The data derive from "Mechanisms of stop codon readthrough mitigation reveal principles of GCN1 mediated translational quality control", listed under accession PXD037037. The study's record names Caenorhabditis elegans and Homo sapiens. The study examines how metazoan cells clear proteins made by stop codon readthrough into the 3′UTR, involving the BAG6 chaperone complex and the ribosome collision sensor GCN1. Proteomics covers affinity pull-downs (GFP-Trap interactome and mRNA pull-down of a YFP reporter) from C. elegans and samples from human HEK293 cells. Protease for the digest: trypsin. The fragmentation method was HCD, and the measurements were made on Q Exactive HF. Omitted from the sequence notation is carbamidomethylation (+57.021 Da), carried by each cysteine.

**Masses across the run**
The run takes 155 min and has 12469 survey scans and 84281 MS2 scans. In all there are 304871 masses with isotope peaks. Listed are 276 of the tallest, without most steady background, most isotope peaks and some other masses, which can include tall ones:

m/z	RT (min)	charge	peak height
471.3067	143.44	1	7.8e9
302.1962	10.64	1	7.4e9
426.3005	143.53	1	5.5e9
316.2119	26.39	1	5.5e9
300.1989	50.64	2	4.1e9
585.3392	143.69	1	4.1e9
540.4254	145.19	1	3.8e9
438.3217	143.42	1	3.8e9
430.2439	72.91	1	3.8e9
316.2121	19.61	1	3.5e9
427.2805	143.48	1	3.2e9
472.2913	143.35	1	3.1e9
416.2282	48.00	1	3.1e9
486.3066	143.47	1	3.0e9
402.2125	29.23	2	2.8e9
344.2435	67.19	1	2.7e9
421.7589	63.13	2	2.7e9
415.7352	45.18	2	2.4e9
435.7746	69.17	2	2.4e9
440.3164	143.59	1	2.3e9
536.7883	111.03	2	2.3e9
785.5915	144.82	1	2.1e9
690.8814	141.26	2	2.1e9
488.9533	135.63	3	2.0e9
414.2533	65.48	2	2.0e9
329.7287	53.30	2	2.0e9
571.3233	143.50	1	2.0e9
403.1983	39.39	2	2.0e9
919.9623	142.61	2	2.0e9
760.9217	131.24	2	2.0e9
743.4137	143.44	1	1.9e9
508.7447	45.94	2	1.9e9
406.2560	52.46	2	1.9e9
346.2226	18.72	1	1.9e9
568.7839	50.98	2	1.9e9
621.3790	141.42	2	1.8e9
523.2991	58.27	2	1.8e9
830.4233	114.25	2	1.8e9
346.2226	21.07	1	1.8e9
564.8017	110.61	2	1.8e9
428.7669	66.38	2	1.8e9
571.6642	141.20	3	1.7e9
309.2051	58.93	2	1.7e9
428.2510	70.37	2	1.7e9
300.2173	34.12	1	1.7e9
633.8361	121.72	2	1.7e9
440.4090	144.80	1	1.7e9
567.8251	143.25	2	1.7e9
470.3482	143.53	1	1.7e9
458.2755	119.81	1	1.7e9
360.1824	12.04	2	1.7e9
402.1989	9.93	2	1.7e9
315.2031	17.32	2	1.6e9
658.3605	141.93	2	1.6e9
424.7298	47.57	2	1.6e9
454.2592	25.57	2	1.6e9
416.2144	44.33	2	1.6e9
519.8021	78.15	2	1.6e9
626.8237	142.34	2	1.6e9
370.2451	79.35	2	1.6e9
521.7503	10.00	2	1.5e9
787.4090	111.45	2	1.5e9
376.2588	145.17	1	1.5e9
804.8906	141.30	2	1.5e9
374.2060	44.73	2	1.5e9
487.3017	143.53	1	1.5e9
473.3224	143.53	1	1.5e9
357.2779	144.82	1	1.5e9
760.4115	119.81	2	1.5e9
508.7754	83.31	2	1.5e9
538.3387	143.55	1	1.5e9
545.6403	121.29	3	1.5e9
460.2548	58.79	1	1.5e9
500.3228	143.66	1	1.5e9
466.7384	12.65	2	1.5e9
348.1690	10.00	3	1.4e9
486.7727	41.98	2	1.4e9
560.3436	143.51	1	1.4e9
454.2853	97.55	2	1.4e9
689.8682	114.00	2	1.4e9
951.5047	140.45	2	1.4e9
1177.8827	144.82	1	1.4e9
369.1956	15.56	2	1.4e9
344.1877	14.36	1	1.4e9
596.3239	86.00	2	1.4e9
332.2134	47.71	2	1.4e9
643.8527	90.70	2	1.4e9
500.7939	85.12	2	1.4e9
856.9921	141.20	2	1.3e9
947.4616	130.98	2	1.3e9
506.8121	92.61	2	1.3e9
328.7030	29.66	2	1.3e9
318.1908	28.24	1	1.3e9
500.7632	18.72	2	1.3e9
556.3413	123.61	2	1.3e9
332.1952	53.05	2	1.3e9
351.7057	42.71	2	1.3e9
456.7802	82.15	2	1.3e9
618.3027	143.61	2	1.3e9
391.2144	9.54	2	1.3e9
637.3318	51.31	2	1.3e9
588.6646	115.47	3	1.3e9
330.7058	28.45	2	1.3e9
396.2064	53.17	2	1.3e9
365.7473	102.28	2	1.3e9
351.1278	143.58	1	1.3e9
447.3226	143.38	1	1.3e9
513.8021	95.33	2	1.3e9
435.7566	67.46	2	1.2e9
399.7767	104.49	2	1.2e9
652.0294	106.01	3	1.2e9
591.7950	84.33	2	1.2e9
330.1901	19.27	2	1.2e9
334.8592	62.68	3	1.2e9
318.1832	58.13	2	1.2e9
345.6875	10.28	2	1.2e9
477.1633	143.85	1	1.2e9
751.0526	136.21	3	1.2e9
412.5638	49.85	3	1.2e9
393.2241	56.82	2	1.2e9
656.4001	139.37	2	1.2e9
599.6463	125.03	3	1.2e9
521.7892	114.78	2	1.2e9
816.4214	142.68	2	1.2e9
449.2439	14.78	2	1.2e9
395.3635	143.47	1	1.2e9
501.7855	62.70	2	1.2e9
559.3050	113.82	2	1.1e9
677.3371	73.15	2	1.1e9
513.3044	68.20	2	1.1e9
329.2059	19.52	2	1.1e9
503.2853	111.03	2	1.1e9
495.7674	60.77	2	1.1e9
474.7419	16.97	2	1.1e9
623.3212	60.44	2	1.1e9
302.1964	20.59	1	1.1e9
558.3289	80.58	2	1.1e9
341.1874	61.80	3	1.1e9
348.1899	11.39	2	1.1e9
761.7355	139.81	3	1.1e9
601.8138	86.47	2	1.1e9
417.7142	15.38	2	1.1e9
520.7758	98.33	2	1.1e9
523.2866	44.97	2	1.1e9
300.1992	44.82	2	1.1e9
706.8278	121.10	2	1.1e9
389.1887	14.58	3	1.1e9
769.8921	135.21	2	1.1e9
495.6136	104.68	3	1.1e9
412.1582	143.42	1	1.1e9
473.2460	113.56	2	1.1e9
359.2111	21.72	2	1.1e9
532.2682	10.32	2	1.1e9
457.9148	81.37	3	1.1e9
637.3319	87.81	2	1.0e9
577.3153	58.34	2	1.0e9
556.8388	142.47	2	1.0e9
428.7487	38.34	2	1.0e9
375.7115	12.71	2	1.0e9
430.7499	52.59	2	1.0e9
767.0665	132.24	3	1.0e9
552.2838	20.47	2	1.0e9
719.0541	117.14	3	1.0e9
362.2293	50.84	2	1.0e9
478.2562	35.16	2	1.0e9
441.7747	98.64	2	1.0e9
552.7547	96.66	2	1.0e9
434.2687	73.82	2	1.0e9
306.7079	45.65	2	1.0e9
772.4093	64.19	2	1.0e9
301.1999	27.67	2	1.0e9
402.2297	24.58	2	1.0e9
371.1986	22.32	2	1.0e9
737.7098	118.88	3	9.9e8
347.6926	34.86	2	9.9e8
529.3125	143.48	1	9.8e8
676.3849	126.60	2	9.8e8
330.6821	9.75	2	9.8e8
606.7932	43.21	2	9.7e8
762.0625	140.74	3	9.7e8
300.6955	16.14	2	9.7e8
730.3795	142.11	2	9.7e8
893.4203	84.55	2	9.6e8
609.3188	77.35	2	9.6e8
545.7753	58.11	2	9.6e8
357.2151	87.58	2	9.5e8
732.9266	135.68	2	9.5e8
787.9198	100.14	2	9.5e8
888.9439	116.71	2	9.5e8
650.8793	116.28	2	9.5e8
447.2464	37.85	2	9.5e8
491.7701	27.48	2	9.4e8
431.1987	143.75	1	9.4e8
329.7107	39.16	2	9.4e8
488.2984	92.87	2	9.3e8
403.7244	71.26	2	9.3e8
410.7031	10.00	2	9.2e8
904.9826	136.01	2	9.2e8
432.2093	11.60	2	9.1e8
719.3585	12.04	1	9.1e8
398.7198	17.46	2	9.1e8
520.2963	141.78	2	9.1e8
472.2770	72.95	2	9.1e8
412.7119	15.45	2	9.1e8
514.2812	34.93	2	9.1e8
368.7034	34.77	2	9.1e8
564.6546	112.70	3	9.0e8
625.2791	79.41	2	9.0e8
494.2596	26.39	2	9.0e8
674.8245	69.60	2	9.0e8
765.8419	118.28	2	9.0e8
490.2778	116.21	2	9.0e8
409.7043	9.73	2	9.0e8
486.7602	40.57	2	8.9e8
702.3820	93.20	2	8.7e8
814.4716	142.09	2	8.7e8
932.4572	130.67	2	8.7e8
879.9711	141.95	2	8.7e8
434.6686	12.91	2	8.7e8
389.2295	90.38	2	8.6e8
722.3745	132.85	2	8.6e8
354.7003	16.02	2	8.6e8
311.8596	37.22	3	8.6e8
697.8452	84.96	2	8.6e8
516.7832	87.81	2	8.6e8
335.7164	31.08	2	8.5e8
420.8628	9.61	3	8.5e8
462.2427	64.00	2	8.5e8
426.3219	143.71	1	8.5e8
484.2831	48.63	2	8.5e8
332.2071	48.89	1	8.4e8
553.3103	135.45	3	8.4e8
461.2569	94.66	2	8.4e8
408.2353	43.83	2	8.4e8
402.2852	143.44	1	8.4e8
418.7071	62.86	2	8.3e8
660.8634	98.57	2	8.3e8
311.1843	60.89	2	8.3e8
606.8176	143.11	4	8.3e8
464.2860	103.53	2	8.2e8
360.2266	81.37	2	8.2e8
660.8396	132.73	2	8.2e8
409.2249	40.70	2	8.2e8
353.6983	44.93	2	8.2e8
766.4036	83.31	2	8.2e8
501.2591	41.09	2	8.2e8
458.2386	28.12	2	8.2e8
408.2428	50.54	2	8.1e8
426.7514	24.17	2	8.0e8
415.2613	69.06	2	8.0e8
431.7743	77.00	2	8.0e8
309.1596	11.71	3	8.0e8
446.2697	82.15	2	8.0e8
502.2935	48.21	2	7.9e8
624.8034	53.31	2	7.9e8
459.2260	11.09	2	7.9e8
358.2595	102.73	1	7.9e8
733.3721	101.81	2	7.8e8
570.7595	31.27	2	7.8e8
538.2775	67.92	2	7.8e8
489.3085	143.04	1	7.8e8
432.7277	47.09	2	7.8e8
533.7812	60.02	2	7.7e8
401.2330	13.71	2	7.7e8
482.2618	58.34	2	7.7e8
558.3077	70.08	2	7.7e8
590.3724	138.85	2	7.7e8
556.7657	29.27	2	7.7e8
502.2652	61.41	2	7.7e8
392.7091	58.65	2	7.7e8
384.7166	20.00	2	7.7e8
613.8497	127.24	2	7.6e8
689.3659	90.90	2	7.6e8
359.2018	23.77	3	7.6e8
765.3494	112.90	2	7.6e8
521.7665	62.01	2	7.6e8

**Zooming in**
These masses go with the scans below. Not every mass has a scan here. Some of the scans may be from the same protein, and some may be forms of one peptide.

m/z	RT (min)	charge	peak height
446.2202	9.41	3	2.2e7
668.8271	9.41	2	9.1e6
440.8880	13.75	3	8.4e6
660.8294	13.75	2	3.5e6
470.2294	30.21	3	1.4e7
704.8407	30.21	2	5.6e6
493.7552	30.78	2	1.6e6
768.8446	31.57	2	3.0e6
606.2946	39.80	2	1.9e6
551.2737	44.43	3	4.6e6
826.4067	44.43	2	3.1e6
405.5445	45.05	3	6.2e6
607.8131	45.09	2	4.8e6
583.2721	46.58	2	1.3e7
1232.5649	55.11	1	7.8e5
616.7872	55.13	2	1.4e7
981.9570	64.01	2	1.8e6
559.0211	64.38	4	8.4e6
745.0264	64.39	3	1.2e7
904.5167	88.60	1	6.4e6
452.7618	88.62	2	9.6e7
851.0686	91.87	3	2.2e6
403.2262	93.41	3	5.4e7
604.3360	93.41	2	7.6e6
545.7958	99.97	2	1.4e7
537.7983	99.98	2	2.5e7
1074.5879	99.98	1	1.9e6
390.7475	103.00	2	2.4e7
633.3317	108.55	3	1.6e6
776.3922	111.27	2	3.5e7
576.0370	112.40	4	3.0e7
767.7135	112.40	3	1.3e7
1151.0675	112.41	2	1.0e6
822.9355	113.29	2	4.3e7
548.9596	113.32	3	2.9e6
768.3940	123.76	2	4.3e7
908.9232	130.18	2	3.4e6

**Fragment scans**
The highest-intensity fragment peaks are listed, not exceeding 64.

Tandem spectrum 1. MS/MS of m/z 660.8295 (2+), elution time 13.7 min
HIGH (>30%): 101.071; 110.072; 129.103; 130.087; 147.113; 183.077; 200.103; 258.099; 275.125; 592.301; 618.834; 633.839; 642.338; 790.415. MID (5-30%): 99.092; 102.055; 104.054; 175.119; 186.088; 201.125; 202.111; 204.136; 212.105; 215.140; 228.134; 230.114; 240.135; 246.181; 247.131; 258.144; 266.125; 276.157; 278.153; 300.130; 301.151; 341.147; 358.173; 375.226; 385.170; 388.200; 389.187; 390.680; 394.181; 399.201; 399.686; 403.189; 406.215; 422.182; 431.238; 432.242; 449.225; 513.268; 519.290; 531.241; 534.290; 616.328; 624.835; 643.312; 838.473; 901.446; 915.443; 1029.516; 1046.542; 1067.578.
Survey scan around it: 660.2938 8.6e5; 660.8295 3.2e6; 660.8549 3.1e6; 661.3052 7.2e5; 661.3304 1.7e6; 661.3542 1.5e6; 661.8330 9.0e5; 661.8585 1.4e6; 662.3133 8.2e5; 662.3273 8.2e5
What each peak is: 147.11: y(1)+; 278.15: y(2)+; 406.22: y(3)+; 592.30: y(5)+; 790.42: y(7)+; 1046.54: y(9)+; 275.13: b(2)+; 403.19: b(3)+; 531.24: b(4)+; 915.44: b(8)+; 129.10: y(1)-H2O+; 130.09: y(1)-NH3+; 388.20: y(3)-H2O+; 389.19: y(3)-NH3+; 901.45: y(8)-NH3+; 1029.52: y(9)-NH3+; 385.17: b(3)-H2O+; 399.69: b(7)-H2O++; 449.23: b(8)-H2O++; 247.13: a(2)+; 394.18: int(HQQ); 513.27: int(PTSVQ); 101.07: immonium Q; 104.05: immonium M; 110.07: immonium H
Top hit: HHQQPTSVQMK
Confidence in the match: 99%
From: K Homology domain-containing protein (vgln-1, Q17832)

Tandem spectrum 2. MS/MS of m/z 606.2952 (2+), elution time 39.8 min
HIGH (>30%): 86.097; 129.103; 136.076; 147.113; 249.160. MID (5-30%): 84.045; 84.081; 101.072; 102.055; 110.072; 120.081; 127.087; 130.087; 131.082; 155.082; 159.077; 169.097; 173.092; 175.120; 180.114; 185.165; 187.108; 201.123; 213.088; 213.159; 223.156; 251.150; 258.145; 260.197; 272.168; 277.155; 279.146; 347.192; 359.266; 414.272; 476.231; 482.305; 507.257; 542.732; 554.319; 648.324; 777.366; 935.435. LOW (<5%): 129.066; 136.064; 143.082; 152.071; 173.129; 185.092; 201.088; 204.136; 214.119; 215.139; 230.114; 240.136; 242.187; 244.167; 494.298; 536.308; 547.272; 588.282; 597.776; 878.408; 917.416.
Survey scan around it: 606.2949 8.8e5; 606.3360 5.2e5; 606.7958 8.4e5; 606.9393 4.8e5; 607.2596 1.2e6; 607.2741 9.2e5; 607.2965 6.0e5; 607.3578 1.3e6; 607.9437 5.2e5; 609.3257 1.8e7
What each peak is: 147.11: y(1)+; 347.19: y(3)+; 476.23: y(4)+; 547.27: y(5)+; 648.32: y(6)+; 777.37: y(7)+; 878.41: y(8)+; 935.44: y(9)+; 277.16: b(2)+; 129.10: y(1)-H2O+; 130.09: y(1)-NH3+; 258.15: y(2)-H2O+; 917.42: y(9)-H2O+; 249.16: a(2)+; 597.78: precursor-NH3++; 131.08: int(GT-CO); 155.08: int(TA-H2O); 159.08: int(GT); 173.09: int(TA); 201.09: int(AE); 84.05: immonium E-H2O; 84.08: immonium K-NH3; 86.10: immonium L/I; 102.06: immonium E; 136.08: immonium Y
Top hit: YLGTETAEAEK
Confidence in the match: 99%
From: ZZ-type domain-containing protein (sqst-1, Q22436)

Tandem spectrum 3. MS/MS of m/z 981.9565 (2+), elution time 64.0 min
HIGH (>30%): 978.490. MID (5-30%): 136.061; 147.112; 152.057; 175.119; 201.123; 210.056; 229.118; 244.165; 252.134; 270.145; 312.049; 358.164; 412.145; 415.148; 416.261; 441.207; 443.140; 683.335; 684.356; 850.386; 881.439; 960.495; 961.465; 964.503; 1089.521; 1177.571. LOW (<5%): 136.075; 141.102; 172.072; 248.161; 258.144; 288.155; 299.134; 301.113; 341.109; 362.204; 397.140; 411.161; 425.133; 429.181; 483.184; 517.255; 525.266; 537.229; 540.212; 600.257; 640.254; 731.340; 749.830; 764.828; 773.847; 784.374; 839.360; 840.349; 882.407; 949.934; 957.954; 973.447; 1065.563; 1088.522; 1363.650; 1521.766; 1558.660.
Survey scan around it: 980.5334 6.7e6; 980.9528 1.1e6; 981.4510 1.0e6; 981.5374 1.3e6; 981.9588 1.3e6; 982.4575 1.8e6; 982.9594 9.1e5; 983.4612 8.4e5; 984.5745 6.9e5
What each peak is: 147.11: y(1)+; 248.16: y(2)+; 362.20: y(3)+; 525.27: y(4)+; 683.34: y(6)+; 784.37: y(7)+; 881.44: y(8)+; 978.49: y(9)+; 1177.57: y(11)+; 1363.65: y(13)+; 229.12: b(2)+; 358.16: b(3)+; 600.26: b(6)+; 960.50: y(9)-H2O+; 961.47: y(9)-NH3+; 1088.52: y(10)-H2O+; 1089.52: y(10)-NH3+; 640.25: b(7)-NH3+; 839.36: b(9)-H2O+; 840.35: b(9)-NH3+; 201.12: a(2)+; 973.45: precursor-NH3++; 172.07: int(GN); 301.11: int(NGE); 136.08: immonium Y
Top hit: DLEAGNGEAQPPTGTYNTK
Confidence in the match: 99%
From: Synaptobrevin-like protein (Q7KIS0)

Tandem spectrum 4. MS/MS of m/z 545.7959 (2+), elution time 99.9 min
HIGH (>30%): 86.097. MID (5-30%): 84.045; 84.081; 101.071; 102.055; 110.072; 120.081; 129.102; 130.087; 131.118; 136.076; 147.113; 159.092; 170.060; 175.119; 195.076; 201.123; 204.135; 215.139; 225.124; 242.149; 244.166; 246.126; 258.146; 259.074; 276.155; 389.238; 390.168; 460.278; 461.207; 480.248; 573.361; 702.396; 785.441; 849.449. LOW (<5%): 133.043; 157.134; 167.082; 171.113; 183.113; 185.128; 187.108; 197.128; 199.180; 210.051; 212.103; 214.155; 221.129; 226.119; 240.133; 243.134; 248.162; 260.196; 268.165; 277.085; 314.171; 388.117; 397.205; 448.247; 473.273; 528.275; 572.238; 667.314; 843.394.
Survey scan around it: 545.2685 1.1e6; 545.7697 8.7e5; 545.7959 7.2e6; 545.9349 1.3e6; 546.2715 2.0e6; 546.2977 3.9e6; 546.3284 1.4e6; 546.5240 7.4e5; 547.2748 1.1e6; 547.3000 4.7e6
What each peak is: 147.11: y(1)+; 276.16: y(2)+; 389.24: y(3)+; 460.28: y(4)+; 573.36: y(5)+; 702.40: y(6)+; 849.45: y(7)+; 242.15: b(2)+; 129.10: y(1)-H2O+; 130.09: y(1)-NH3+; 258.15: y(2)-H2O+; 785.44: y(7)-CH4SO+; 480.25: y(8)-H2O++; 225.12: b(2)-NH3+; 214.16: a(2)+; 157.13: int(LA-CO); 185.13: int(LA); 215.14: int(EL-CO); 243.13: int(EL); 259.07: int(M(+15.99)E-H2O); 277.09: int(M(+15.99)E); 314.17: int(ELA); 390.17: int(M(+15.99)EL); 461.21: int(M(+15.99)ELA); 84.05: immonium E-H2O; 84.08: immonium K-NH3; 86.10: immonium L/I; 101.07: immonium Q; 102.06: immonium E
Top hit: LQM(+15.99)ELAIEK
Confidence in the match: 99%
From: K Homology domain-containing protein (vgln-1, Q17832)

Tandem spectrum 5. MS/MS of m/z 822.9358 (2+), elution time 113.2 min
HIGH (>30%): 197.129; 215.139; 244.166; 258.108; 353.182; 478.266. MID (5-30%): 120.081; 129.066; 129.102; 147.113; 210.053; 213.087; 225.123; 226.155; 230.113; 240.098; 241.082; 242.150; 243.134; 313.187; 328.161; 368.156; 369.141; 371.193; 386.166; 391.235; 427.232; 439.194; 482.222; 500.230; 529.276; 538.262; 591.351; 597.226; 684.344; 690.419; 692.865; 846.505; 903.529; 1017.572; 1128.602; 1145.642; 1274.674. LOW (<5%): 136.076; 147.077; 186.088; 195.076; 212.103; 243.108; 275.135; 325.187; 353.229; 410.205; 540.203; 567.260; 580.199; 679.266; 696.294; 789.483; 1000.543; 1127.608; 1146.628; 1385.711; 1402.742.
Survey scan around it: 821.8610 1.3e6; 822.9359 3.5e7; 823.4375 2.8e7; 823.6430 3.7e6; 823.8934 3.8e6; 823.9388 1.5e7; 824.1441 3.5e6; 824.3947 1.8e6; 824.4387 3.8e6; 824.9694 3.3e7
What each peak is: 147.11: y(1)+; 244.17: y(2)+; 391.24: y(3)+; 478.27: y(4)+; 591.35: y(5)+; 690.42: y(6)+; 789.48: y(7)+; 846.51: y(8)+; 903.53: y(9)+; 1017.57: y(10)+; 1145.64: y(11)+; 1274.67: y(12)+; 1402.74: y(13)+; 243.13: b(2)+; 371.19: b(3)+; 500.23: b(4)+; 129.10: y(1)-H2O+; 226.16: y(2)-H2O+; 1000.54: y(10)-NH3+; 1128.60: y(11)-NH3+; 1385.71: y(13)-NH3+; 692.87: y(13)-H2O++; 225.12: b(2)-H2O+; 353.18: b(3)-H2O+; 482.22: b(4)-H2O+; 215.14: a(2)+; 230.11: int(QE-CO); 240.10: int(QE-H2O); 242.15: int(IQ); 243.11: int(QN); 258.11: int(QE); 313.19: int(GGVV); 328.16: int(NGGV); 368.16: int(QEQ-H2O); 386.17: int(QEQ); 120.08: immonium F
Top hit: EIQEQNGGVVISFPK
Confidence in the match: 99%
From: K Homology domain-containing protein (vgln-1, Q17832)

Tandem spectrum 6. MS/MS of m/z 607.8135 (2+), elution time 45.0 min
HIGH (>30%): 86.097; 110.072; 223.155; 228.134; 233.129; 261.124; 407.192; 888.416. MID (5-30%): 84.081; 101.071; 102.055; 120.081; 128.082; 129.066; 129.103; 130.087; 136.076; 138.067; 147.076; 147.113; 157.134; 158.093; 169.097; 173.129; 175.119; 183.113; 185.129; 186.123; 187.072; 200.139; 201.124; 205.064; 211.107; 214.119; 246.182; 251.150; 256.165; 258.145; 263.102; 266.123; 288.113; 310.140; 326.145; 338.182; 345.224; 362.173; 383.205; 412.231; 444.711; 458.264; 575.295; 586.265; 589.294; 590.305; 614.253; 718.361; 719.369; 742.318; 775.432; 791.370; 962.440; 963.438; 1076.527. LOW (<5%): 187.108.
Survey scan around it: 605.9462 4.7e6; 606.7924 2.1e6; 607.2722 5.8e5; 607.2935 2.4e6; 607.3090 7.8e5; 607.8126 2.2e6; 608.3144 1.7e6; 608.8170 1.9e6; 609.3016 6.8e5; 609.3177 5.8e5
What each peak is: 147.11: y(1)+; 412.23: y(3)+; 575.30: y(4)+; 791.37: y(6)+; 888.42: y(7)+; 444.71: y(7)++; 228.13: b(2)+; 129.10: y(1)-H2O+; 130.09: y(1)-NH3+; 258.15: y(2)-NH3+; 211.11: b(2)-NH3+; 200.14: a(2)+; 742.32: int(PTDYHQ); 84.08: immonium K-NH3; 86.10: immonium L/I; 101.07: immonium Q; 110.07: immonium H; 136.08: immonium Y
Top hit: INVPTDYHQK
Confidence in the match: 99%
From: K Homology domain-containing protein (vgln-1, Q17832)

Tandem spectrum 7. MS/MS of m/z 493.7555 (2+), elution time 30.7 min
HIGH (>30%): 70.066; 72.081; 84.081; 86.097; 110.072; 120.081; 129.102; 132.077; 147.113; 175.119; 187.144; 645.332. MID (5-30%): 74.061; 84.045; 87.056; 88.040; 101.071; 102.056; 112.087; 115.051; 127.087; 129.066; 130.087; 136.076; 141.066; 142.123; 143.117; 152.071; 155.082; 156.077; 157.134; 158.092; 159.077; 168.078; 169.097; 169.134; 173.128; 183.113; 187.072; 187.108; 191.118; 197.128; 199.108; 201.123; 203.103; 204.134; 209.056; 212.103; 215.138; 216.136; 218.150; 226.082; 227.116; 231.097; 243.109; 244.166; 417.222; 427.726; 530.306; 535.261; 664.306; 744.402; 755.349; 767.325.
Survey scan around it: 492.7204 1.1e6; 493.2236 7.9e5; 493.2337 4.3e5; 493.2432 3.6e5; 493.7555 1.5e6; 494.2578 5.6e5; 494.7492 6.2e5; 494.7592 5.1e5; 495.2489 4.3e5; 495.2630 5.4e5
What each peak is: 175.12: y(1)+; 417.22: y(4)+; 530.31: y(5)+; 645.33: y(6)+; 744.40: y(7)+; 243.11: b(2)+; 158.09: y(1)-NH3+; 427.73: y(8)-H2O++; 226.08: b(2)-NH3+; 87.06: a(1)+; 72.08: immonium V; 84.05: immonium Q-NH3; 86.10: immonium L/I; 88.04: immonium D; 101.07: immonium Q; 112.09: immonium R-NH3
Top hit: NQVDLGNAR
Confidence in the match: 99%
From: Seryl-tRNA synthetase (CELE_K03B4.1, Q21174)

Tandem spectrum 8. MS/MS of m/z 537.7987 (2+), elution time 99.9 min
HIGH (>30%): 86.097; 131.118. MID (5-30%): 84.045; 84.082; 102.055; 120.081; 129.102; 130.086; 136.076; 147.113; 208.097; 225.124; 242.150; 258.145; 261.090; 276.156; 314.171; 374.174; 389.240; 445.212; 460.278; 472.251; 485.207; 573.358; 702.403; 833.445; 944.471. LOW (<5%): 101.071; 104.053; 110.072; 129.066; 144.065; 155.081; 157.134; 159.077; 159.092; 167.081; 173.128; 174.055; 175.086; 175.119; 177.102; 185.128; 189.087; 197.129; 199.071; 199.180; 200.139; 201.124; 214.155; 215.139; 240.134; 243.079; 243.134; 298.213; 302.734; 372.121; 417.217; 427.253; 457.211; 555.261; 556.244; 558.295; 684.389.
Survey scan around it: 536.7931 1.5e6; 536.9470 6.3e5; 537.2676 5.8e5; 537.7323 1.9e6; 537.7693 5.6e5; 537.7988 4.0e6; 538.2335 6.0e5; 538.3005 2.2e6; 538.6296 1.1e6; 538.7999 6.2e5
Against scan 4, this peptide measures about 15.99 Da lighter. Recurring here: that scan's b(2)+, y(1)+, y(2)+, y(3)+, y(4)+, y(5)+ and y(6)+. Shifted by that mass: that scan's y(7)+ to 833.45.
What each peak is: 147.11: y(1)+; 276.16: y(2)+; 389.24: y(3)+; 460.28: y(4)+; 573.36: y(5)+; 702.40: y(6)+; 833.45: y(7)+; 242.15: b(2)+; 129.10: y(1)-H2O+; 130.09: y(1)-NH3+; 258.15: y(2)-H2O+; 684.39: y(6)-H2O+; 944.47: y(8)-NH3+; 472.25: y(8)-H2O++; 225.12: b(2)-NH3+; 485.21: b(4)-NH3+; 214.16: a(2)+; 157.13: int(LA-CO); 185.13: int(LA); 215.14: int(EL-CO); 243.08: int(ME-H2O); 243.13: int(EL); 261.09: int(ME); 298.21: int(LAI); 314.17: int(ELA); 374.17: int(MEL); 427.25: int(ELAI); 445.21: int(MELA); 84.05: immonium E-H2O; 84.08: immonium K-NH3; 86.10: immonium L/I; 101.07: immonium Q; 102.06: immonium E; 104.05: immonium M
Top hit: LQMELAIEK
Confidence in the match: 99%
From: K Homology domain-containing protein (vgln-1, Q17832)

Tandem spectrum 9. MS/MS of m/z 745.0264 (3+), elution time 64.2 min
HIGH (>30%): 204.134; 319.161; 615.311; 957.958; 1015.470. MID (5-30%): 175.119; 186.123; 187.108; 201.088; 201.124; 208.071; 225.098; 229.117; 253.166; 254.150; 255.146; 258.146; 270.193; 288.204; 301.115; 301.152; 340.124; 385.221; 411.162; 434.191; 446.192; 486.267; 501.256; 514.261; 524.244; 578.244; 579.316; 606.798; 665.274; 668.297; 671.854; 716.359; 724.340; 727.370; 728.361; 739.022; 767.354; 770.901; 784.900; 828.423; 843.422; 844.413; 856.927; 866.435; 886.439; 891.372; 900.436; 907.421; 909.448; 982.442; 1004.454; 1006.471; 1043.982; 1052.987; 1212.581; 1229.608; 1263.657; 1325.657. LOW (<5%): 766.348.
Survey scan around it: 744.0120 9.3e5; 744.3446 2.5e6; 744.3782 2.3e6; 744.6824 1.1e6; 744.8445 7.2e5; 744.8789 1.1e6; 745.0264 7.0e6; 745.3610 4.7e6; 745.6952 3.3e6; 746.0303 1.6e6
What each peak is: 204.13: y(2)+; 319.16: y(3)+; 434.19: y(4)+; 578.24: y(6)+; 665.27: y(7)+; 891.37: y(9)+; 446.19: y(9)++; 1004.45: y(10)+; 982.44: y(18)++; 270.19: b(2)+; 385.22: b(3)+; 514.26: b(4)+; 615.31: b(5)+; 501.26: b(8)++; 1229.61: b(10)+; 671.85: b(11)++; 784.90: b(13)++; 828.42: b(14)++; 856.93: b(15)++; 900.44: b(16)++; 957.96: b(17)++; 1015.47: b(18)++; 1043.98: b(19)++; 186.12: y(2)-H2O+; 187.11: y(2)-NH3+; 301.15: y(3)-H2O+; 253.17: b(2)-NH3+; 1212.58: b(10)-NH3+; 606.80: b(10)-NH3++; 1006.47: b(18)-H2O++; 486.27: a(4)+; 739.02: precursor-H2O+++; 201.12: int(ID-CO); 229.12: int(ID)
Top hit: LRDETETRIDLPESGSDDGK
Confidence in the match: 99%
From: K Homology domain-containing protein (vgln-1, Q17832)

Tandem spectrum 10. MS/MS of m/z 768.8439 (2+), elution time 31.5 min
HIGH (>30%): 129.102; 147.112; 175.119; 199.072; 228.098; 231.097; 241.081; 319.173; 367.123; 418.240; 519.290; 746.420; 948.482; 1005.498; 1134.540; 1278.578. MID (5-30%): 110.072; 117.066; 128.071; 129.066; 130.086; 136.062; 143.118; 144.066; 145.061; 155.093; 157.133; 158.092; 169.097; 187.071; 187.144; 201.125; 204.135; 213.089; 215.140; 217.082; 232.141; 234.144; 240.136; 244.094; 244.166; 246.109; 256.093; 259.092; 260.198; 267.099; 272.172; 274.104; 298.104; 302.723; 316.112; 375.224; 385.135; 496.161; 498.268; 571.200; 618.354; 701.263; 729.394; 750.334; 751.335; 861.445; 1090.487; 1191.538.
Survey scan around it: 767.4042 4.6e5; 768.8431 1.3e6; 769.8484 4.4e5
What each peak is: 175.12: y(1)+; 232.14: y(2)+; 319.17: y(3)+; 418.24: y(4)+; 519.29: y(5)+; 618.35: y(6)+; 746.42: y(7)+; 861.45: y(8)+; 948.48: y(9)+; 1005.50: y(10)+; 1134.54: y(11)+; 1278.58: y(13)+; 259.09: b(2)+; 316.11: b(3)+; 158.09: y(1)-NH3+; 729.39: y(7)-NH3+; 241.08: b(2)-H2O+; 298.10: b(3)-H2O+; 385.14: b(4)-H2O+; 571.20: b(6)-H2O+; 231.10: a(2)+; 117.07: int(GS-CO); 145.06: int(GS); 187.07: int(EG); 199.07: int(SE-H2O); 201.13: int(VT); 217.08: int(SE); 244.09: int(DQ); 256.09: int(EGS-H2O); 274.10: int(EGS)
Top hit: EEGSEGSDQVTVSGR
Confidence in the match: 99%
From: K Homology domain-containing protein (vgln-1, Q17832)

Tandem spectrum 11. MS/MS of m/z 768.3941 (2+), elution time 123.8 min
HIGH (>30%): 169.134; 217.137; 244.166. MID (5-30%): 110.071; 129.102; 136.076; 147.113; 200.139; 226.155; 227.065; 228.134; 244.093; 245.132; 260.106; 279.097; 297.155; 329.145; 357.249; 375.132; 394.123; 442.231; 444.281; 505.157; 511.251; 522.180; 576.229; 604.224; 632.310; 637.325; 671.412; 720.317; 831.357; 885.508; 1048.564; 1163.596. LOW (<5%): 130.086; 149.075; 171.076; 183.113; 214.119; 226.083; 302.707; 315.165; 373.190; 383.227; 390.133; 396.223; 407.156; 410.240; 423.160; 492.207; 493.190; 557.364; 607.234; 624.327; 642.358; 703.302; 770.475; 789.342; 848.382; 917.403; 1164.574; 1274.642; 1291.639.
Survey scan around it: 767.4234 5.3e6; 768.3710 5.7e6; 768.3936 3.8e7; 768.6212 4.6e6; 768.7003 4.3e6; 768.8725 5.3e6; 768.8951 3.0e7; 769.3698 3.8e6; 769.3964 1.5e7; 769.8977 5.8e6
What each peak is: 147.11: y(1)+; 244.17: y(2)+; 357.25: y(3)+; 444.28: y(4)+; 557.36: y(5)+; 671.41: y(6)+; 770.48: y(7)+; 885.51: y(8)+; 1048.56: y(9)+; 1163.60: y(10)+; 1291.64: y(11)+; 245.13: b(2)+; 373.19: b(3)+; 129.10: y(1)-H2O+; 130.09: y(1)-NH3+; 226.16: y(2)-H2O+; 637.33: y(11)-H2O++; 217.14: a(2)+; 200.14: int(NI-CO); 214.12: int(VN); 228.13: int(NI); 244.09: int(QD); 260.11: int(MQ); 279.10: int(DY); 297.16: int(NIS-H2O); 315.17: int(NIS); 329.15: int(DVN); 375.13: int(MQD); 394.12: int(DYD); 407.16: int(QDY); 442.23: int(DVNI); 492.21: int(YDVN); 493.19: int(DYDV); 522.18: int(QDYD); 136.08: immonium Y
Top hit: LMQDYDVNISIPK
Confidence in the match: 99%
From: K Homology domain-containing protein (vgln-1, Q17832)

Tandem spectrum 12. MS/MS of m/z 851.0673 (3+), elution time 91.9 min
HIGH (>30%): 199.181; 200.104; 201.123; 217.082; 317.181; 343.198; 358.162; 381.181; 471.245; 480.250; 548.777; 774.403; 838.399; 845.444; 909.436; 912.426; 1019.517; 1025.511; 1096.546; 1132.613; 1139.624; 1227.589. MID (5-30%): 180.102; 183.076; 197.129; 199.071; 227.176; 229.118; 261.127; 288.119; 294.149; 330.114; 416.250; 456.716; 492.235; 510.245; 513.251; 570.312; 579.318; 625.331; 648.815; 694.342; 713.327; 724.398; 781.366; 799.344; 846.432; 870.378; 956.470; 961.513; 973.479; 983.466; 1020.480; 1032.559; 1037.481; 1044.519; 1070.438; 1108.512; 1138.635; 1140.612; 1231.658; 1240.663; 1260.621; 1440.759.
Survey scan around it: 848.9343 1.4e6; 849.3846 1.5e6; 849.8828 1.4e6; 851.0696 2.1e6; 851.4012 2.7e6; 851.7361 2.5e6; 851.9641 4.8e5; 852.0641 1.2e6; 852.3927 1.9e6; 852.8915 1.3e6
What each peak is: 294.15: y(2)+; 381.18: y(3)+; 480.25: y(4)+; 579.32: y(5)+; 694.34: y(6)+; 838.40: y(8)+; 909.44: y(9)+; 227.18: b(2)+; 912.43: b(9)+; 456.72: b(9)++; 1025.51: b(10)+; 1096.55: b(11)+; 548.78: b(11)++; 1227.59: b(12)+; 317.18: y(3)-CH4SO+; 416.25: y(4)-CH4SO+; 774.40: y(8)-CH4SO+; 510.25: y(10)-H2O++; 961.51: b(10)-CH4SO+; 713.33: b(14)-H2O++; 199.18: a(2)+; 199.07: int(SE-H2O); 200.10: int(AQ); 201.12: int(IS); 217.08: int(SE); 288.12: int(SEA)
Top hit: LISGEHM(+15.99)GALAMSEAQAGSDVVSM(+15.99)K
Confidence in the match: 99%
From: Isovaleryl-CoA dehydrogenase, mitochondrial (ivd-1, G5EEH6)

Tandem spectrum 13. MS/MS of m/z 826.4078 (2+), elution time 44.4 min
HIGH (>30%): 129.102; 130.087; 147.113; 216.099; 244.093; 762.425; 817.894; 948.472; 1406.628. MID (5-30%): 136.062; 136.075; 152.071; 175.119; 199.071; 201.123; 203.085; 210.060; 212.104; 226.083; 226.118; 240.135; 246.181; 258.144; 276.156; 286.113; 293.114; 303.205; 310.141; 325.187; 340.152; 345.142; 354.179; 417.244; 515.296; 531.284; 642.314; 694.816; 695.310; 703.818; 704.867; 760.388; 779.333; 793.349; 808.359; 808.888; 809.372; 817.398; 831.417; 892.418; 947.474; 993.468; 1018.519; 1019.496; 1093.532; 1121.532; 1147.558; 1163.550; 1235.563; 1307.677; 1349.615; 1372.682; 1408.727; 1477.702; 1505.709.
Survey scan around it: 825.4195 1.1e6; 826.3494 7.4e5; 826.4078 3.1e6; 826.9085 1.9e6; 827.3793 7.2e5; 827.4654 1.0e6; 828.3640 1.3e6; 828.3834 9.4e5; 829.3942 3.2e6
What each peak is: 147.11: y(1)+; 246.18: y(2)+; 303.21: y(3)+; 417.24: y(4)+; 531.28: y(5)+; 760.39: y(7)+; 515.30: y(9)++; 1307.68: y(11)+; 1408.73: y(12)+; 704.87: y(12)++; 244.09: b(2)+; 345.14: b(3)+; 779.33: b(6)+; 892.42: b(7)+; 993.47: b(8)+; 1121.53: b(9)+; 1235.56: b(10)+; 1349.62: b(11)+; 1406.63: b(12)+; 703.82: b(12)++; 1505.71: b(13)+; 129.10: y(1)-H2O+; 130.09: y(1)-NH3+; 642.31: y(6)-NH3+; 226.08: b(2)-H2O+; 694.82: b(12)-H2O++; 695.31: b(12)-NH3++; 216.10: a(2)+; 1093.53: a(9)+; 1477.70: a(13)+; 817.40: precursor-H2O++; 817.89: precursor-NH3++; 286.11: int(NNG); 136.08: immonium Y
Top hit: NETYDRLTQNNGVK
Confidence in the match: 99%
From: K Homology domain-containing protein (vgln-1, Q17832)

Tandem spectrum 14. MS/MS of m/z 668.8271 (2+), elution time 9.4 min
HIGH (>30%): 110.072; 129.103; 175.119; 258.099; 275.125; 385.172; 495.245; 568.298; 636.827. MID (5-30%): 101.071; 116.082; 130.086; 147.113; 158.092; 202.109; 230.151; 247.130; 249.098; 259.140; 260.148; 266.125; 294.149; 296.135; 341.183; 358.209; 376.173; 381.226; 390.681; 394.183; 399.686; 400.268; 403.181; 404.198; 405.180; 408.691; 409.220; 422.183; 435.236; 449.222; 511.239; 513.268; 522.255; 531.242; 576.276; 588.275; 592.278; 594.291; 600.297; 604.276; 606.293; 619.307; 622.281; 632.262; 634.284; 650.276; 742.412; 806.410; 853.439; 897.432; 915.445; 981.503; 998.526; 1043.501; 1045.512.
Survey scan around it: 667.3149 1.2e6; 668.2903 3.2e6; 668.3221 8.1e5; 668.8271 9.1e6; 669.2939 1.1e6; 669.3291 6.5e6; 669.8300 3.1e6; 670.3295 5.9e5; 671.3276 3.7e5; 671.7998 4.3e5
Relative to scan 1, this peptide measures about 16.00 Da heavier. The peaks in common include scan 1's b(2)+, b(3)+, b(4)+, b(8)+ and y(1)+. Shifted by that mass: that scan's y(2)+ to 294.15, y(7)+ to 806.41.
What each peak is: 147.11: y(1)+; 294.15: y(2)+; 806.41: y(7)+; 600.30: y(10)++; 275.13: b(2)+; 403.18: b(3)+; 531.24: b(4)+; 408.69: b(7)++; 915.45: b(8)+; 1043.50: b(9)+; 522.26: b(9)++; 129.10: y(1)-H2O+; 130.09: y(1)-NH3+; 230.15: y(2)-CH4SO+; 358.21: y(3)-CH4SO+; 404.20: y(3)-H2O+; 405.18: y(3)-NH3+; 742.41: y(7)-CH4SO+; 998.53: y(9)-CH4SO+; 568.30: y(10)-CH4SO++; 385.17: b(3)-H2O+; 399.69: b(7)-H2O++; 897.43: b(8)-H2O+; 449.22: b(8)-H2O++; 247.13: a(2)+; 636.83: precursor-CH4SO++; 394.18: int(HQQ); 513.27: int(PTSVQ); 101.07: immonium Q; 110.07: immonium H
Top hit: HHQQPTSVQM(+15.99)K
Confidence in the match: 99%
From: K Homology domain-containing protein (vgln-1, Q17832)

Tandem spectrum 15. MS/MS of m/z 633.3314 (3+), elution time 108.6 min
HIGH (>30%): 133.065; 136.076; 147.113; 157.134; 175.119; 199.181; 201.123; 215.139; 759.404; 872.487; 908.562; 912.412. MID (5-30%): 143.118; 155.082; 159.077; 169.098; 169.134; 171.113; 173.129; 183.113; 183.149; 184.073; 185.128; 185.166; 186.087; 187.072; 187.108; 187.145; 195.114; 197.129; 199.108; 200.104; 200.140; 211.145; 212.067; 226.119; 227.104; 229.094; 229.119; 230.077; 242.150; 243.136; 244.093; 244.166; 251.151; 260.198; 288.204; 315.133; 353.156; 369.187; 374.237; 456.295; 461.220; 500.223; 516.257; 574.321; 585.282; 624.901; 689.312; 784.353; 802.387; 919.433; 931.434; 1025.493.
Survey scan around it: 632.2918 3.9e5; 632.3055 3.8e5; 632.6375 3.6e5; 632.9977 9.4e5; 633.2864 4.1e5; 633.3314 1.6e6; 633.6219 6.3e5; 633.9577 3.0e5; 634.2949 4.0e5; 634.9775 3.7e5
What each peak is: 147.11: y(1)+; 260.20: y(2)+; 374.24: y(3)+; 574.32: y(5)+; 759.40: y(7)+; 872.49: y(8)+; 784.35: b(6)+; 912.41: b(7)+; 1025.49: b(8)+; 315.13: int(AEN); 136.08: immonium Y
Top hit: YKEEYAQLIGQAENIK as its M+1 isotope
Confidence in the match: 99%
From: Dynein heavy chain, cytoplasmic (dhc-1, Q19020)

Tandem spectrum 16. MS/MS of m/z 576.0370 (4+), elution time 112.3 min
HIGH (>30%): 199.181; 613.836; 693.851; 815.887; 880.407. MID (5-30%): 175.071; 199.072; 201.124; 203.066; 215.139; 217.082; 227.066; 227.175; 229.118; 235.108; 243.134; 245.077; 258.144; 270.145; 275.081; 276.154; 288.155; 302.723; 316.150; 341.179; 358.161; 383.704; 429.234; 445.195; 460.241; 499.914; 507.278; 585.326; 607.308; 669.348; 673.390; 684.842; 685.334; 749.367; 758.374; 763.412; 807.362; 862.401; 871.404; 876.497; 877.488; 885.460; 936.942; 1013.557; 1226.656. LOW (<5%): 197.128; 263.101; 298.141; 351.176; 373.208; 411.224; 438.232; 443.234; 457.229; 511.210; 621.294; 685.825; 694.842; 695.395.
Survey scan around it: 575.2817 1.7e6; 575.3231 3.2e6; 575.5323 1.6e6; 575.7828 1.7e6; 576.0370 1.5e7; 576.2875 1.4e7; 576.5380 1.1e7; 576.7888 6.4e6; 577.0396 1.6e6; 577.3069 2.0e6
What each peak is: 276.15: y(2)+; 460.24: y(4)+; 607.31: y(5)+; 763.41: y(6)+; 876.50: y(7)+; 1013.56: y(8)+; 507.28: y(8)++; 585.33: y(10)++; 1226.66: y(11)+; 613.84: y(11)++; 693.85: y(12)++; 758.37: y(13)++; 815.89: y(14)++; 880.41: y(15)++; 936.94: y(16)++; 227.18: b(2)+; 429.23: b(4)+; 258.14: y(2)-H2O+; 373.21: y(6)-H2O++; 684.84: y(12)-H2O++; 685.33: y(12)-NH3++; 749.37: y(13)-H2O++; 807.36: y(14)-NH3++; 871.40: y(15)-H2O++; 411.22: b(4)-H2O+; 199.18: a(2)+; 175.07: int(SD-CO); 199.07: int(SE-H2O); 201.12: int(IS); 203.07: int(SD); 215.14: int(IE-CO); 217.08: int(SE); 227.07: int(ED-H2O); 229.12: int(DI); 243.13: int(IE); 245.08: int(ED); 275.08: int(CGG); 298.14: int(ISD-H2O); 316.15: int(ISD); 351.18: int(GGVH); 358.16: int(DIE); 445.20: int(SDIE)
Top hit: LISDIEDECGGVHIRFPSEK
Confidence in the match: 99%
From: K Homology domain-containing protein (vgln-1, Q17832)

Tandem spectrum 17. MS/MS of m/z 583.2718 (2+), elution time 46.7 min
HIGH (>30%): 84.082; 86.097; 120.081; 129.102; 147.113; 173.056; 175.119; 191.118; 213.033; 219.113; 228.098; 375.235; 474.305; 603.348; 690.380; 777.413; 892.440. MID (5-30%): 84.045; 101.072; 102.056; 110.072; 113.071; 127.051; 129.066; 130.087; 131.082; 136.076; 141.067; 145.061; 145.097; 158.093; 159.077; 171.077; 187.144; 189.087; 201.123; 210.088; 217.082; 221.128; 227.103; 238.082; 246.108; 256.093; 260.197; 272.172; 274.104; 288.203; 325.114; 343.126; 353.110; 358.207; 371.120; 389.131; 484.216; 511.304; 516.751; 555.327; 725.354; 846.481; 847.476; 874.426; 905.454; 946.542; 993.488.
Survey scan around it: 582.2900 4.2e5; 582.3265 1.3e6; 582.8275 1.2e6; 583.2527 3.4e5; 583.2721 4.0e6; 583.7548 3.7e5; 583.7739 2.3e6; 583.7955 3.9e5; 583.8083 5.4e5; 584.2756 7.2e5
What each peak is: 175.12: y(1)+; 288.20: y(2)+; 375.24: y(3)+; 474.31: y(4)+; 603.35: y(5)+; 690.38: y(6)+; 777.41: y(7)+; 892.44: y(8)+; 993.49: y(9)+; 173.06: b(2)+; 274.10: b(3)+; 389.13: b(4)+; 158.09: y(1)-NH3+; 358.21: y(3)-NH3+; 874.43: y(8)-H2O+; 516.75: y(10)-H2O++; 256.09: b(3)-H2O+; 371.12: b(4)-H2O+; 145.06: a(2)+; 246.11: a(3)+; 131.08: int(GT-CO); 141.07: int(GT-H2O); 159.08: int(GT); 189.09: int(TD-CO); 201.12: int(SI); 217.08: int(TD); 84.05: immonium E-H2O; 86.10: immonium L/I; 102.06: immonium E
Top hit: N(+0.98)GTDSSEVSIR
Confidence in the match: 98%
From: K Homology domain-containing protein (vgln-1, Q17832)

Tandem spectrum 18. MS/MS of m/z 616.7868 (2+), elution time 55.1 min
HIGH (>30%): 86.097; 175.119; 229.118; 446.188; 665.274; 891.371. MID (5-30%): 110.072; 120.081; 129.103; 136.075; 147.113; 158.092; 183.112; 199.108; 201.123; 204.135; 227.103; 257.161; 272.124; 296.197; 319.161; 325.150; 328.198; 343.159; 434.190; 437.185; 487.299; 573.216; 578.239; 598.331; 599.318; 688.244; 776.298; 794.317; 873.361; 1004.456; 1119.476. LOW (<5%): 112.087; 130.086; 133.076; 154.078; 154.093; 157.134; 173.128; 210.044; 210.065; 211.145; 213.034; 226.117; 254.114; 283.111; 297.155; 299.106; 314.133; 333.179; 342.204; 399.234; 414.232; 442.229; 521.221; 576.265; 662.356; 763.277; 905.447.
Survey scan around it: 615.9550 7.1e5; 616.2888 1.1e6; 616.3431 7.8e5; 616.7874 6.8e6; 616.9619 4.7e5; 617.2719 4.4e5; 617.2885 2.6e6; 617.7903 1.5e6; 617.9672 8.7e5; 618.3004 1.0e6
Compared with scan 9, the neutral mass is about 1000.50 Da lighter. The peaks in common include that scan's y(2)+, y(3)+, y(4)+, y(6)+, y(7)+, y(9)+, y(9)++ and y(10)+.
What each peak is: 147.11: y(1)+; 204.14: y(2)+; 319.16: y(3)+; 434.19: y(4)+; 521.22: y(5)+; 578.24: y(6)+; 665.27: y(7)+; 794.32: y(8)+; 891.37: y(9)+; 446.19: y(9)++; 1004.46: y(10)+; 1119.48: y(11)+; 229.12: b(2)+; 342.20: b(3)+; 129.10: y(1)-H2O+; 130.09: y(1)-NH3+; 873.36: y(9)-H2O+; 437.19: y(9)-H2O++; 201.12: a(2)+; 199.11: int(PE-CO); 211.15: int(LP); 227.10: int(PE); 314.13: int(PES); 573.22: int(PESGSD); 86.10: immonium L/I
Top hit: IDLPESGSDDGK
Confidence in the match: 99%
From: K Homology domain-containing protein (vgln-1, Q17832)

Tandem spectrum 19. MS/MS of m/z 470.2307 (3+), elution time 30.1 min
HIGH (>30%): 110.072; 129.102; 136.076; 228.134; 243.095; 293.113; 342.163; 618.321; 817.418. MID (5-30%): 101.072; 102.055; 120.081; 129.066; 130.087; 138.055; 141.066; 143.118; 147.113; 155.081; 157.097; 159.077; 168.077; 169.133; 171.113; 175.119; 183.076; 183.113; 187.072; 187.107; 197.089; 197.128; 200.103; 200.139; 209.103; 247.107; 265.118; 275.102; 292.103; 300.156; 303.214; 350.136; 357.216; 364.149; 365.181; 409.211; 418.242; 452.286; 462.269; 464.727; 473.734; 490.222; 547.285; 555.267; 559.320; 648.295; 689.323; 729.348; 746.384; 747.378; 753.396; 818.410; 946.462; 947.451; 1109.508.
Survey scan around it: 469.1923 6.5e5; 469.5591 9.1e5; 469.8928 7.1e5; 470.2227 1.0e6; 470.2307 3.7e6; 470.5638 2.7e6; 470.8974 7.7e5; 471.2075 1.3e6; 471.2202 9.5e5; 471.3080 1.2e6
What each peak is: 147.11: y(1)+; 303.21: y(2)+; 418.24: y(3)+; 547.29: y(4)+; 618.32: y(5)+; 746.38: y(6)+; 817.42: y(7)+; 409.21: y(7)++; 946.46: y(8)+; 473.73: y(8)++; 555.27: y(9)++; 648.30: y(11)++; 171.11: b(2)+; 300.16: b(3)+; 129.10: y(1)-H2O+; 130.09: y(1)-NH3+; 729.35: y(6)-NH3+; 365.18: y(6)-NH3++; 464.73: y(8)-H2O++; 143.12: a(2)+; 350.14: int(GEY); 364.15: int(YEA); 101.07: immonium Q; 102.06: immonium E; 136.08: immonium Y
Top hit: LGEYEAQAEDRK
Confidence in the match: 99%
From: K Homology domain-containing protein (vgln-1, Q17832)

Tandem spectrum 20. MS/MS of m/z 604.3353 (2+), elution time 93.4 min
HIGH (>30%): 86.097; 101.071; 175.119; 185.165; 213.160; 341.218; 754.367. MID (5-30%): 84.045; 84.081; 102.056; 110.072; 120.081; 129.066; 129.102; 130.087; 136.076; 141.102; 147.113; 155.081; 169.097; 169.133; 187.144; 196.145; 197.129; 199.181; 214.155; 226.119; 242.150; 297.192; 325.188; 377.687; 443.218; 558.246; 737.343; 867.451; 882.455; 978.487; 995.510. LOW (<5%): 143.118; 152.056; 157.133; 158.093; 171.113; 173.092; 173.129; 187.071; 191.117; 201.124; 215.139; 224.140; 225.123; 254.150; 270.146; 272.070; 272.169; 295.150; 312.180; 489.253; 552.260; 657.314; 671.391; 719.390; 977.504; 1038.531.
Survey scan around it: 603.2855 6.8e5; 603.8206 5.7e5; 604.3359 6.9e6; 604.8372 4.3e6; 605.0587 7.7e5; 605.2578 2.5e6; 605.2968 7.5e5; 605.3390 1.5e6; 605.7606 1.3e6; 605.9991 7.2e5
What each peak is: 175.12: y(1)+; 312.18: y(2)+; 443.22: y(3)+; 558.25: y(4)+; 657.31: y(5)+; 754.37: y(6)+; 377.69: y(6)++; 867.45: y(7)+; 995.51: y(8)+; 213.16: b(2)+; 341.22: b(3)+; 158.09: y(1)-NH3+; 295.15: y(2)-NH3+; 737.34: y(6)-NH3+; 977.50: y(8)-H2O+; 978.49: y(8)-NH3+; 489.25: y(8)-H2O++; 185.17: a(2)+; 169.13: int(PV-CO); 197.13: int(PV); 214.16: int(IQ-CO); 242.15: int(IQ); 84.05: immonium Q-NH3; 86.10: immonium L/I; 101.07: immonium Q; 110.07: immonium H
Top hit: VIQLPVDMHR
Confidence in the match: 99%
From: K Homology domain-containing protein (vgln-1, Q17832)

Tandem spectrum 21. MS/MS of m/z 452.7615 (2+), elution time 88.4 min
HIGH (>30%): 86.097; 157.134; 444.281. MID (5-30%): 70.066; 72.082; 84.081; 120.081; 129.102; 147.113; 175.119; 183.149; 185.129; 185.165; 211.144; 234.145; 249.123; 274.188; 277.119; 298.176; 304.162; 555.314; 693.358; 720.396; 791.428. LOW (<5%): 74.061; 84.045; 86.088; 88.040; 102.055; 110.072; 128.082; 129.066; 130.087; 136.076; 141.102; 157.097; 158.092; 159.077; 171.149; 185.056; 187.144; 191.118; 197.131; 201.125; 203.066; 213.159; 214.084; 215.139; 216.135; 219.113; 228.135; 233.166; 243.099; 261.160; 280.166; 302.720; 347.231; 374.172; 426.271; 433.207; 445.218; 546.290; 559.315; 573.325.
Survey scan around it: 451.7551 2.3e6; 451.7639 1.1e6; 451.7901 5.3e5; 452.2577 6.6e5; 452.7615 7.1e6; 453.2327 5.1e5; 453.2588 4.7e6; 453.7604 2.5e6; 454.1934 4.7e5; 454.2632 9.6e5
What each peak is: 147.11: y(1)+; 234.15: y(2)+; 347.23: y(3)+; 444.28: y(4)+; 573.33: y(5)+; 720.40: y(6)+; 791.43: y(7)+; 185.13: b(2)+; 129.10: y(1)-H2O+; 130.09: y(1)-NH3+; 216.14: y(2)-H2O+; 426.27: y(4)-H2O+; 555.31: y(5)-H2O+; 157.13: a(2)+; 183.15: int(PL-CO); 191.12: int(AF-CO); 201.13: int(LS); 211.14: int(PL); 219.11: int(AF); 249.12: int(FE-CO); 277.12: int(FE); 280.17: int(PLS-H2O); 298.18: int(PLS); 374.17: int(FEP); 70.07: immonium P; 84.05: immonium E-H2O; 84.08: immonium K-NH3; 86.10: immonium L/I; 102.06: immonium E; 120.08: immonium F
Top hit: LAFEPLSK
Confidence in the match: 99%
From: K Homology domain-containing protein (vgln-1, Q17832)

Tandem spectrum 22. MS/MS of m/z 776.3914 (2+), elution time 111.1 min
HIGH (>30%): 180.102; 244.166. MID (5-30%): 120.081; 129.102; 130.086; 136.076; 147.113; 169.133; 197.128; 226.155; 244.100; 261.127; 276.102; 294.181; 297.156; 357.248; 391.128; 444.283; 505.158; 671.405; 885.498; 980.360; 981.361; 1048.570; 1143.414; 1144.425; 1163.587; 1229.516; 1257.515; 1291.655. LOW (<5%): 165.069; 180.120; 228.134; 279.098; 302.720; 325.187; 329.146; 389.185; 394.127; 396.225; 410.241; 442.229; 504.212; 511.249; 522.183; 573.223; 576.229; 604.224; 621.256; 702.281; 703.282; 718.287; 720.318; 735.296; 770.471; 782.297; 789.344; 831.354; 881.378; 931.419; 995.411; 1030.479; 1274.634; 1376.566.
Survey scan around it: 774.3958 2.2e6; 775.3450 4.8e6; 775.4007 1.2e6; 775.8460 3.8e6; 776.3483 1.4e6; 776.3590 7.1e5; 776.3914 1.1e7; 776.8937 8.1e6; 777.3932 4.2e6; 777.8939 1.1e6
Compared with scan 11, the neutral mass is about 15.99 Da heavier. The peaks in common include scan 11's y(3)+, y(4)+, y(6)+, y(7)+, y(8)+, y(9)+, y(10)+ and y(11)+. Moved by the same mass: scan 11's b(2)+ to 261.13, b(3)+ to 389.19.
What each peak is: 147.11: y(1)+; 244.17: y(2)+; 357.25: y(3)+; 444.28: y(4)+; 671.41: y(6)+; 770.47: y(7)+; 885.50: y(8)+; 1048.57: y(9)+; 1163.59: y(10)+; 1291.66: y(11)+; 261.13: b(2)+; 389.19: b(3)+; 504.21: b(4)+; 782.30: b(6)+; 881.38: b(7)+; 995.41: b(8)+; 129.10: y(1)-H2O+; 130.09: y(1)-NH3+; 226.16: y(2)-H2O+; 1274.63: y(11)-NH3+; 197.13: b(2)-CH4SO+; 325.19: b(3)-CH4SO+; 931.42: b(8)-CH4SO+; 329.15: int(DVN); 391.13: int(M(+15.99)QD); 394.13: int(DYD); 442.23: int(DVNI); 522.18: int(QDYD); 136.08: immonium Y
Top hit: LM(+15.99)QDYDVNISIPK
Confidence in the match: 99%
From: K Homology domain-containing protein (vgln-1, Q17832)

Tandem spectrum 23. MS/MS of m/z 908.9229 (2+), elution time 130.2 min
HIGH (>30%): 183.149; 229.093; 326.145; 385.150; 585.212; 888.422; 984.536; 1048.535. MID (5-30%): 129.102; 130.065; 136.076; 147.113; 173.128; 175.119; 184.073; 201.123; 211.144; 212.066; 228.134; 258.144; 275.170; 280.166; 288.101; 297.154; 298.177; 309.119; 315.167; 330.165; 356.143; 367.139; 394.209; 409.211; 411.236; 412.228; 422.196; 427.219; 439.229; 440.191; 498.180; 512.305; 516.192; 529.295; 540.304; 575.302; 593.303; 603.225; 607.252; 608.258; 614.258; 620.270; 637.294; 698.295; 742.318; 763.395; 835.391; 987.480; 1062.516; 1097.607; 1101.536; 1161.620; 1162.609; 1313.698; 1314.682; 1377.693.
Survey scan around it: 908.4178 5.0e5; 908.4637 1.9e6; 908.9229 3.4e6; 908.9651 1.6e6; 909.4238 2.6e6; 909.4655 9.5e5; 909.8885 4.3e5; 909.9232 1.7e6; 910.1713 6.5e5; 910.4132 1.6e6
Against scan 6, the neutral mass is about 602.22 Da heavier. The peaks in common include scan 6's y(1)+, y(3)+, y(4)+ and y(7)+.
What each peak is: 147.11: y(1)+; 275.17: y(2)+; 412.23: y(3)+; 575.30: y(4)+; 888.42: y(7)+; 987.48: y(8)+; 1101.54: y(9)+; 385.15: b(3)+; 516.19: b(4)+; 603.23: b(5)+; 129.10: y(1)-H2O+; 258.14: y(2)-NH3+; 367.14: b(3)-H2O+; 498.18: b(4)-H2O+; 585.21: b(5)-H2O+; 698.30: b(6)-H2O+; 280.17: int(VPT-H2O); 297.15: int(SIN-H2O); 298.18: int(VPT); 315.17: int(SIN); 614.26: int(PTDYH); 742.32: int(PTDYHQ); 136.08: immonium Y
Top hit: (-17.03)-QWSMSINVPTDYHQK
Confidence in the match: 99%
From: K Homology domain-containing protein (vgln-1, Q17832)
Likely also present: NNPISELPSTGLGM(+15.99)LEK/2 at m/z 908.46, with 229.09: b(2)+; 326.15: b(3)+; 439.23: b(4)+; 1048.54: y(10)+; 1161.62: y(11)+; 1377.69: y(13)+

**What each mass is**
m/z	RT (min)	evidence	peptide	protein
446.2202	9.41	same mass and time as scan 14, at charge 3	HHQQPTSVQM(+15.99)K	vgln-1
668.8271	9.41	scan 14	HHQQPTSVQM(+15.99)K	vgln-1
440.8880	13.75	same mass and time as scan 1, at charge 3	HHQQPTSVQMK	vgln-1
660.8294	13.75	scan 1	HHQQPTSVQMK	vgln-1
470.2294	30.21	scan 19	LGEYEAQAEDRK	vgln-1
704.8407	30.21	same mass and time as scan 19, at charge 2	LGEYEAQAEDRK	vgln-1
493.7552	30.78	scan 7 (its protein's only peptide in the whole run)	NQVDLGNAR	Seryl-tRNA synthetase (Q21174) (rests on one peptide)
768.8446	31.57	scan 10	EEGSEGSDQVTVSGR	vgln-1
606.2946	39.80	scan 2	YLGTETAEAEK	sqst-1
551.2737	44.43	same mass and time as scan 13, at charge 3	NETYDRLTQNNGVK	vgln-1
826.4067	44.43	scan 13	NETYDRLTQNNGVK	vgln-1
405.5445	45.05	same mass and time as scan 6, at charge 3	INVPTDYHQK	vgln-1
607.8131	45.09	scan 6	INVPTDYHQK	vgln-1
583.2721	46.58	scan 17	N(+0.98)GTDSSEVSIR	vgln-1
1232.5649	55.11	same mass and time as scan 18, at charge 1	IDLPESGSDDGK	vgln-1
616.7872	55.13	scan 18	IDLPESGSDDGK	vgln-1
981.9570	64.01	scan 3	DLEAGNGEAQPPTGTYNTK	Synaptobrevin-like protein (Q7KIS0)
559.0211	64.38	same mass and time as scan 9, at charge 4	LRDETETRIDLPESGSDDGK	vgln-1
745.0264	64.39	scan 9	LRDETETRIDLPESGSDDGK	vgln-1
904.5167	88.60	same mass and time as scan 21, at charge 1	LAFEPLSK	vgln-1
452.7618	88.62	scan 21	LAFEPLSK	vgln-1
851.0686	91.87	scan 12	LISGEHM(+15.99)GALAMSEAQAGSDVVSM(+15.99)K	ivd-1
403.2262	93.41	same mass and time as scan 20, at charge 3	VIQLPVDMHR	vgln-1
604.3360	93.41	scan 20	VIQLPVDMHR	vgln-1
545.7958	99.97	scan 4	LQM(+15.99)ELAIEK	vgln-1
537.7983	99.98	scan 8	LQMELAIEK	vgln-1
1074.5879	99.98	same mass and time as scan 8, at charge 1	LQMELAIEK	vgln-1
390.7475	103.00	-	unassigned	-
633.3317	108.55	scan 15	YKEEYAQLIGQAENIK as its M+1 isotope	dhc-1
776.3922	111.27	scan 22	LM(+15.99)QDYDVNISIPK	vgln-1
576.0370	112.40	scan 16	LISDIEDECGGVHIRFPSEK	vgln-1
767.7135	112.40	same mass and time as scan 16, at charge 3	LISDIEDECGGVHIRFPSEK	vgln-1
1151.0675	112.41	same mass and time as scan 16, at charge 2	LISDIEDECGGVHIRFPSEK	vgln-1
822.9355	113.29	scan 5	EIQEQNGGVVISFPK	vgln-1
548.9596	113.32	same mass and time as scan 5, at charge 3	EIQEQNGGVVISFPK	vgln-1
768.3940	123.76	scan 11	LMQDYDVNISIPK	vgln-1
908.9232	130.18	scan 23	(-17.03)-QWSMSINVPTDYHQK	vgln-1

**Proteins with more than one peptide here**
- Scans 1, 4, 5, 6, 8, 9, 10, 11, 13, 14, 16, 17, 18, 19, 20, 21, 22 and 23: 15 peptides of K Homology domain-containing protein (vgln-1, Q17832). These scans cover residues 227-240, 402-409, 414-422, 590-609, 658-677, 808-833, 897-911, 931-940, 953-965, 992-1003, 1006-1020 and 1171-1181 of its 1220 residues.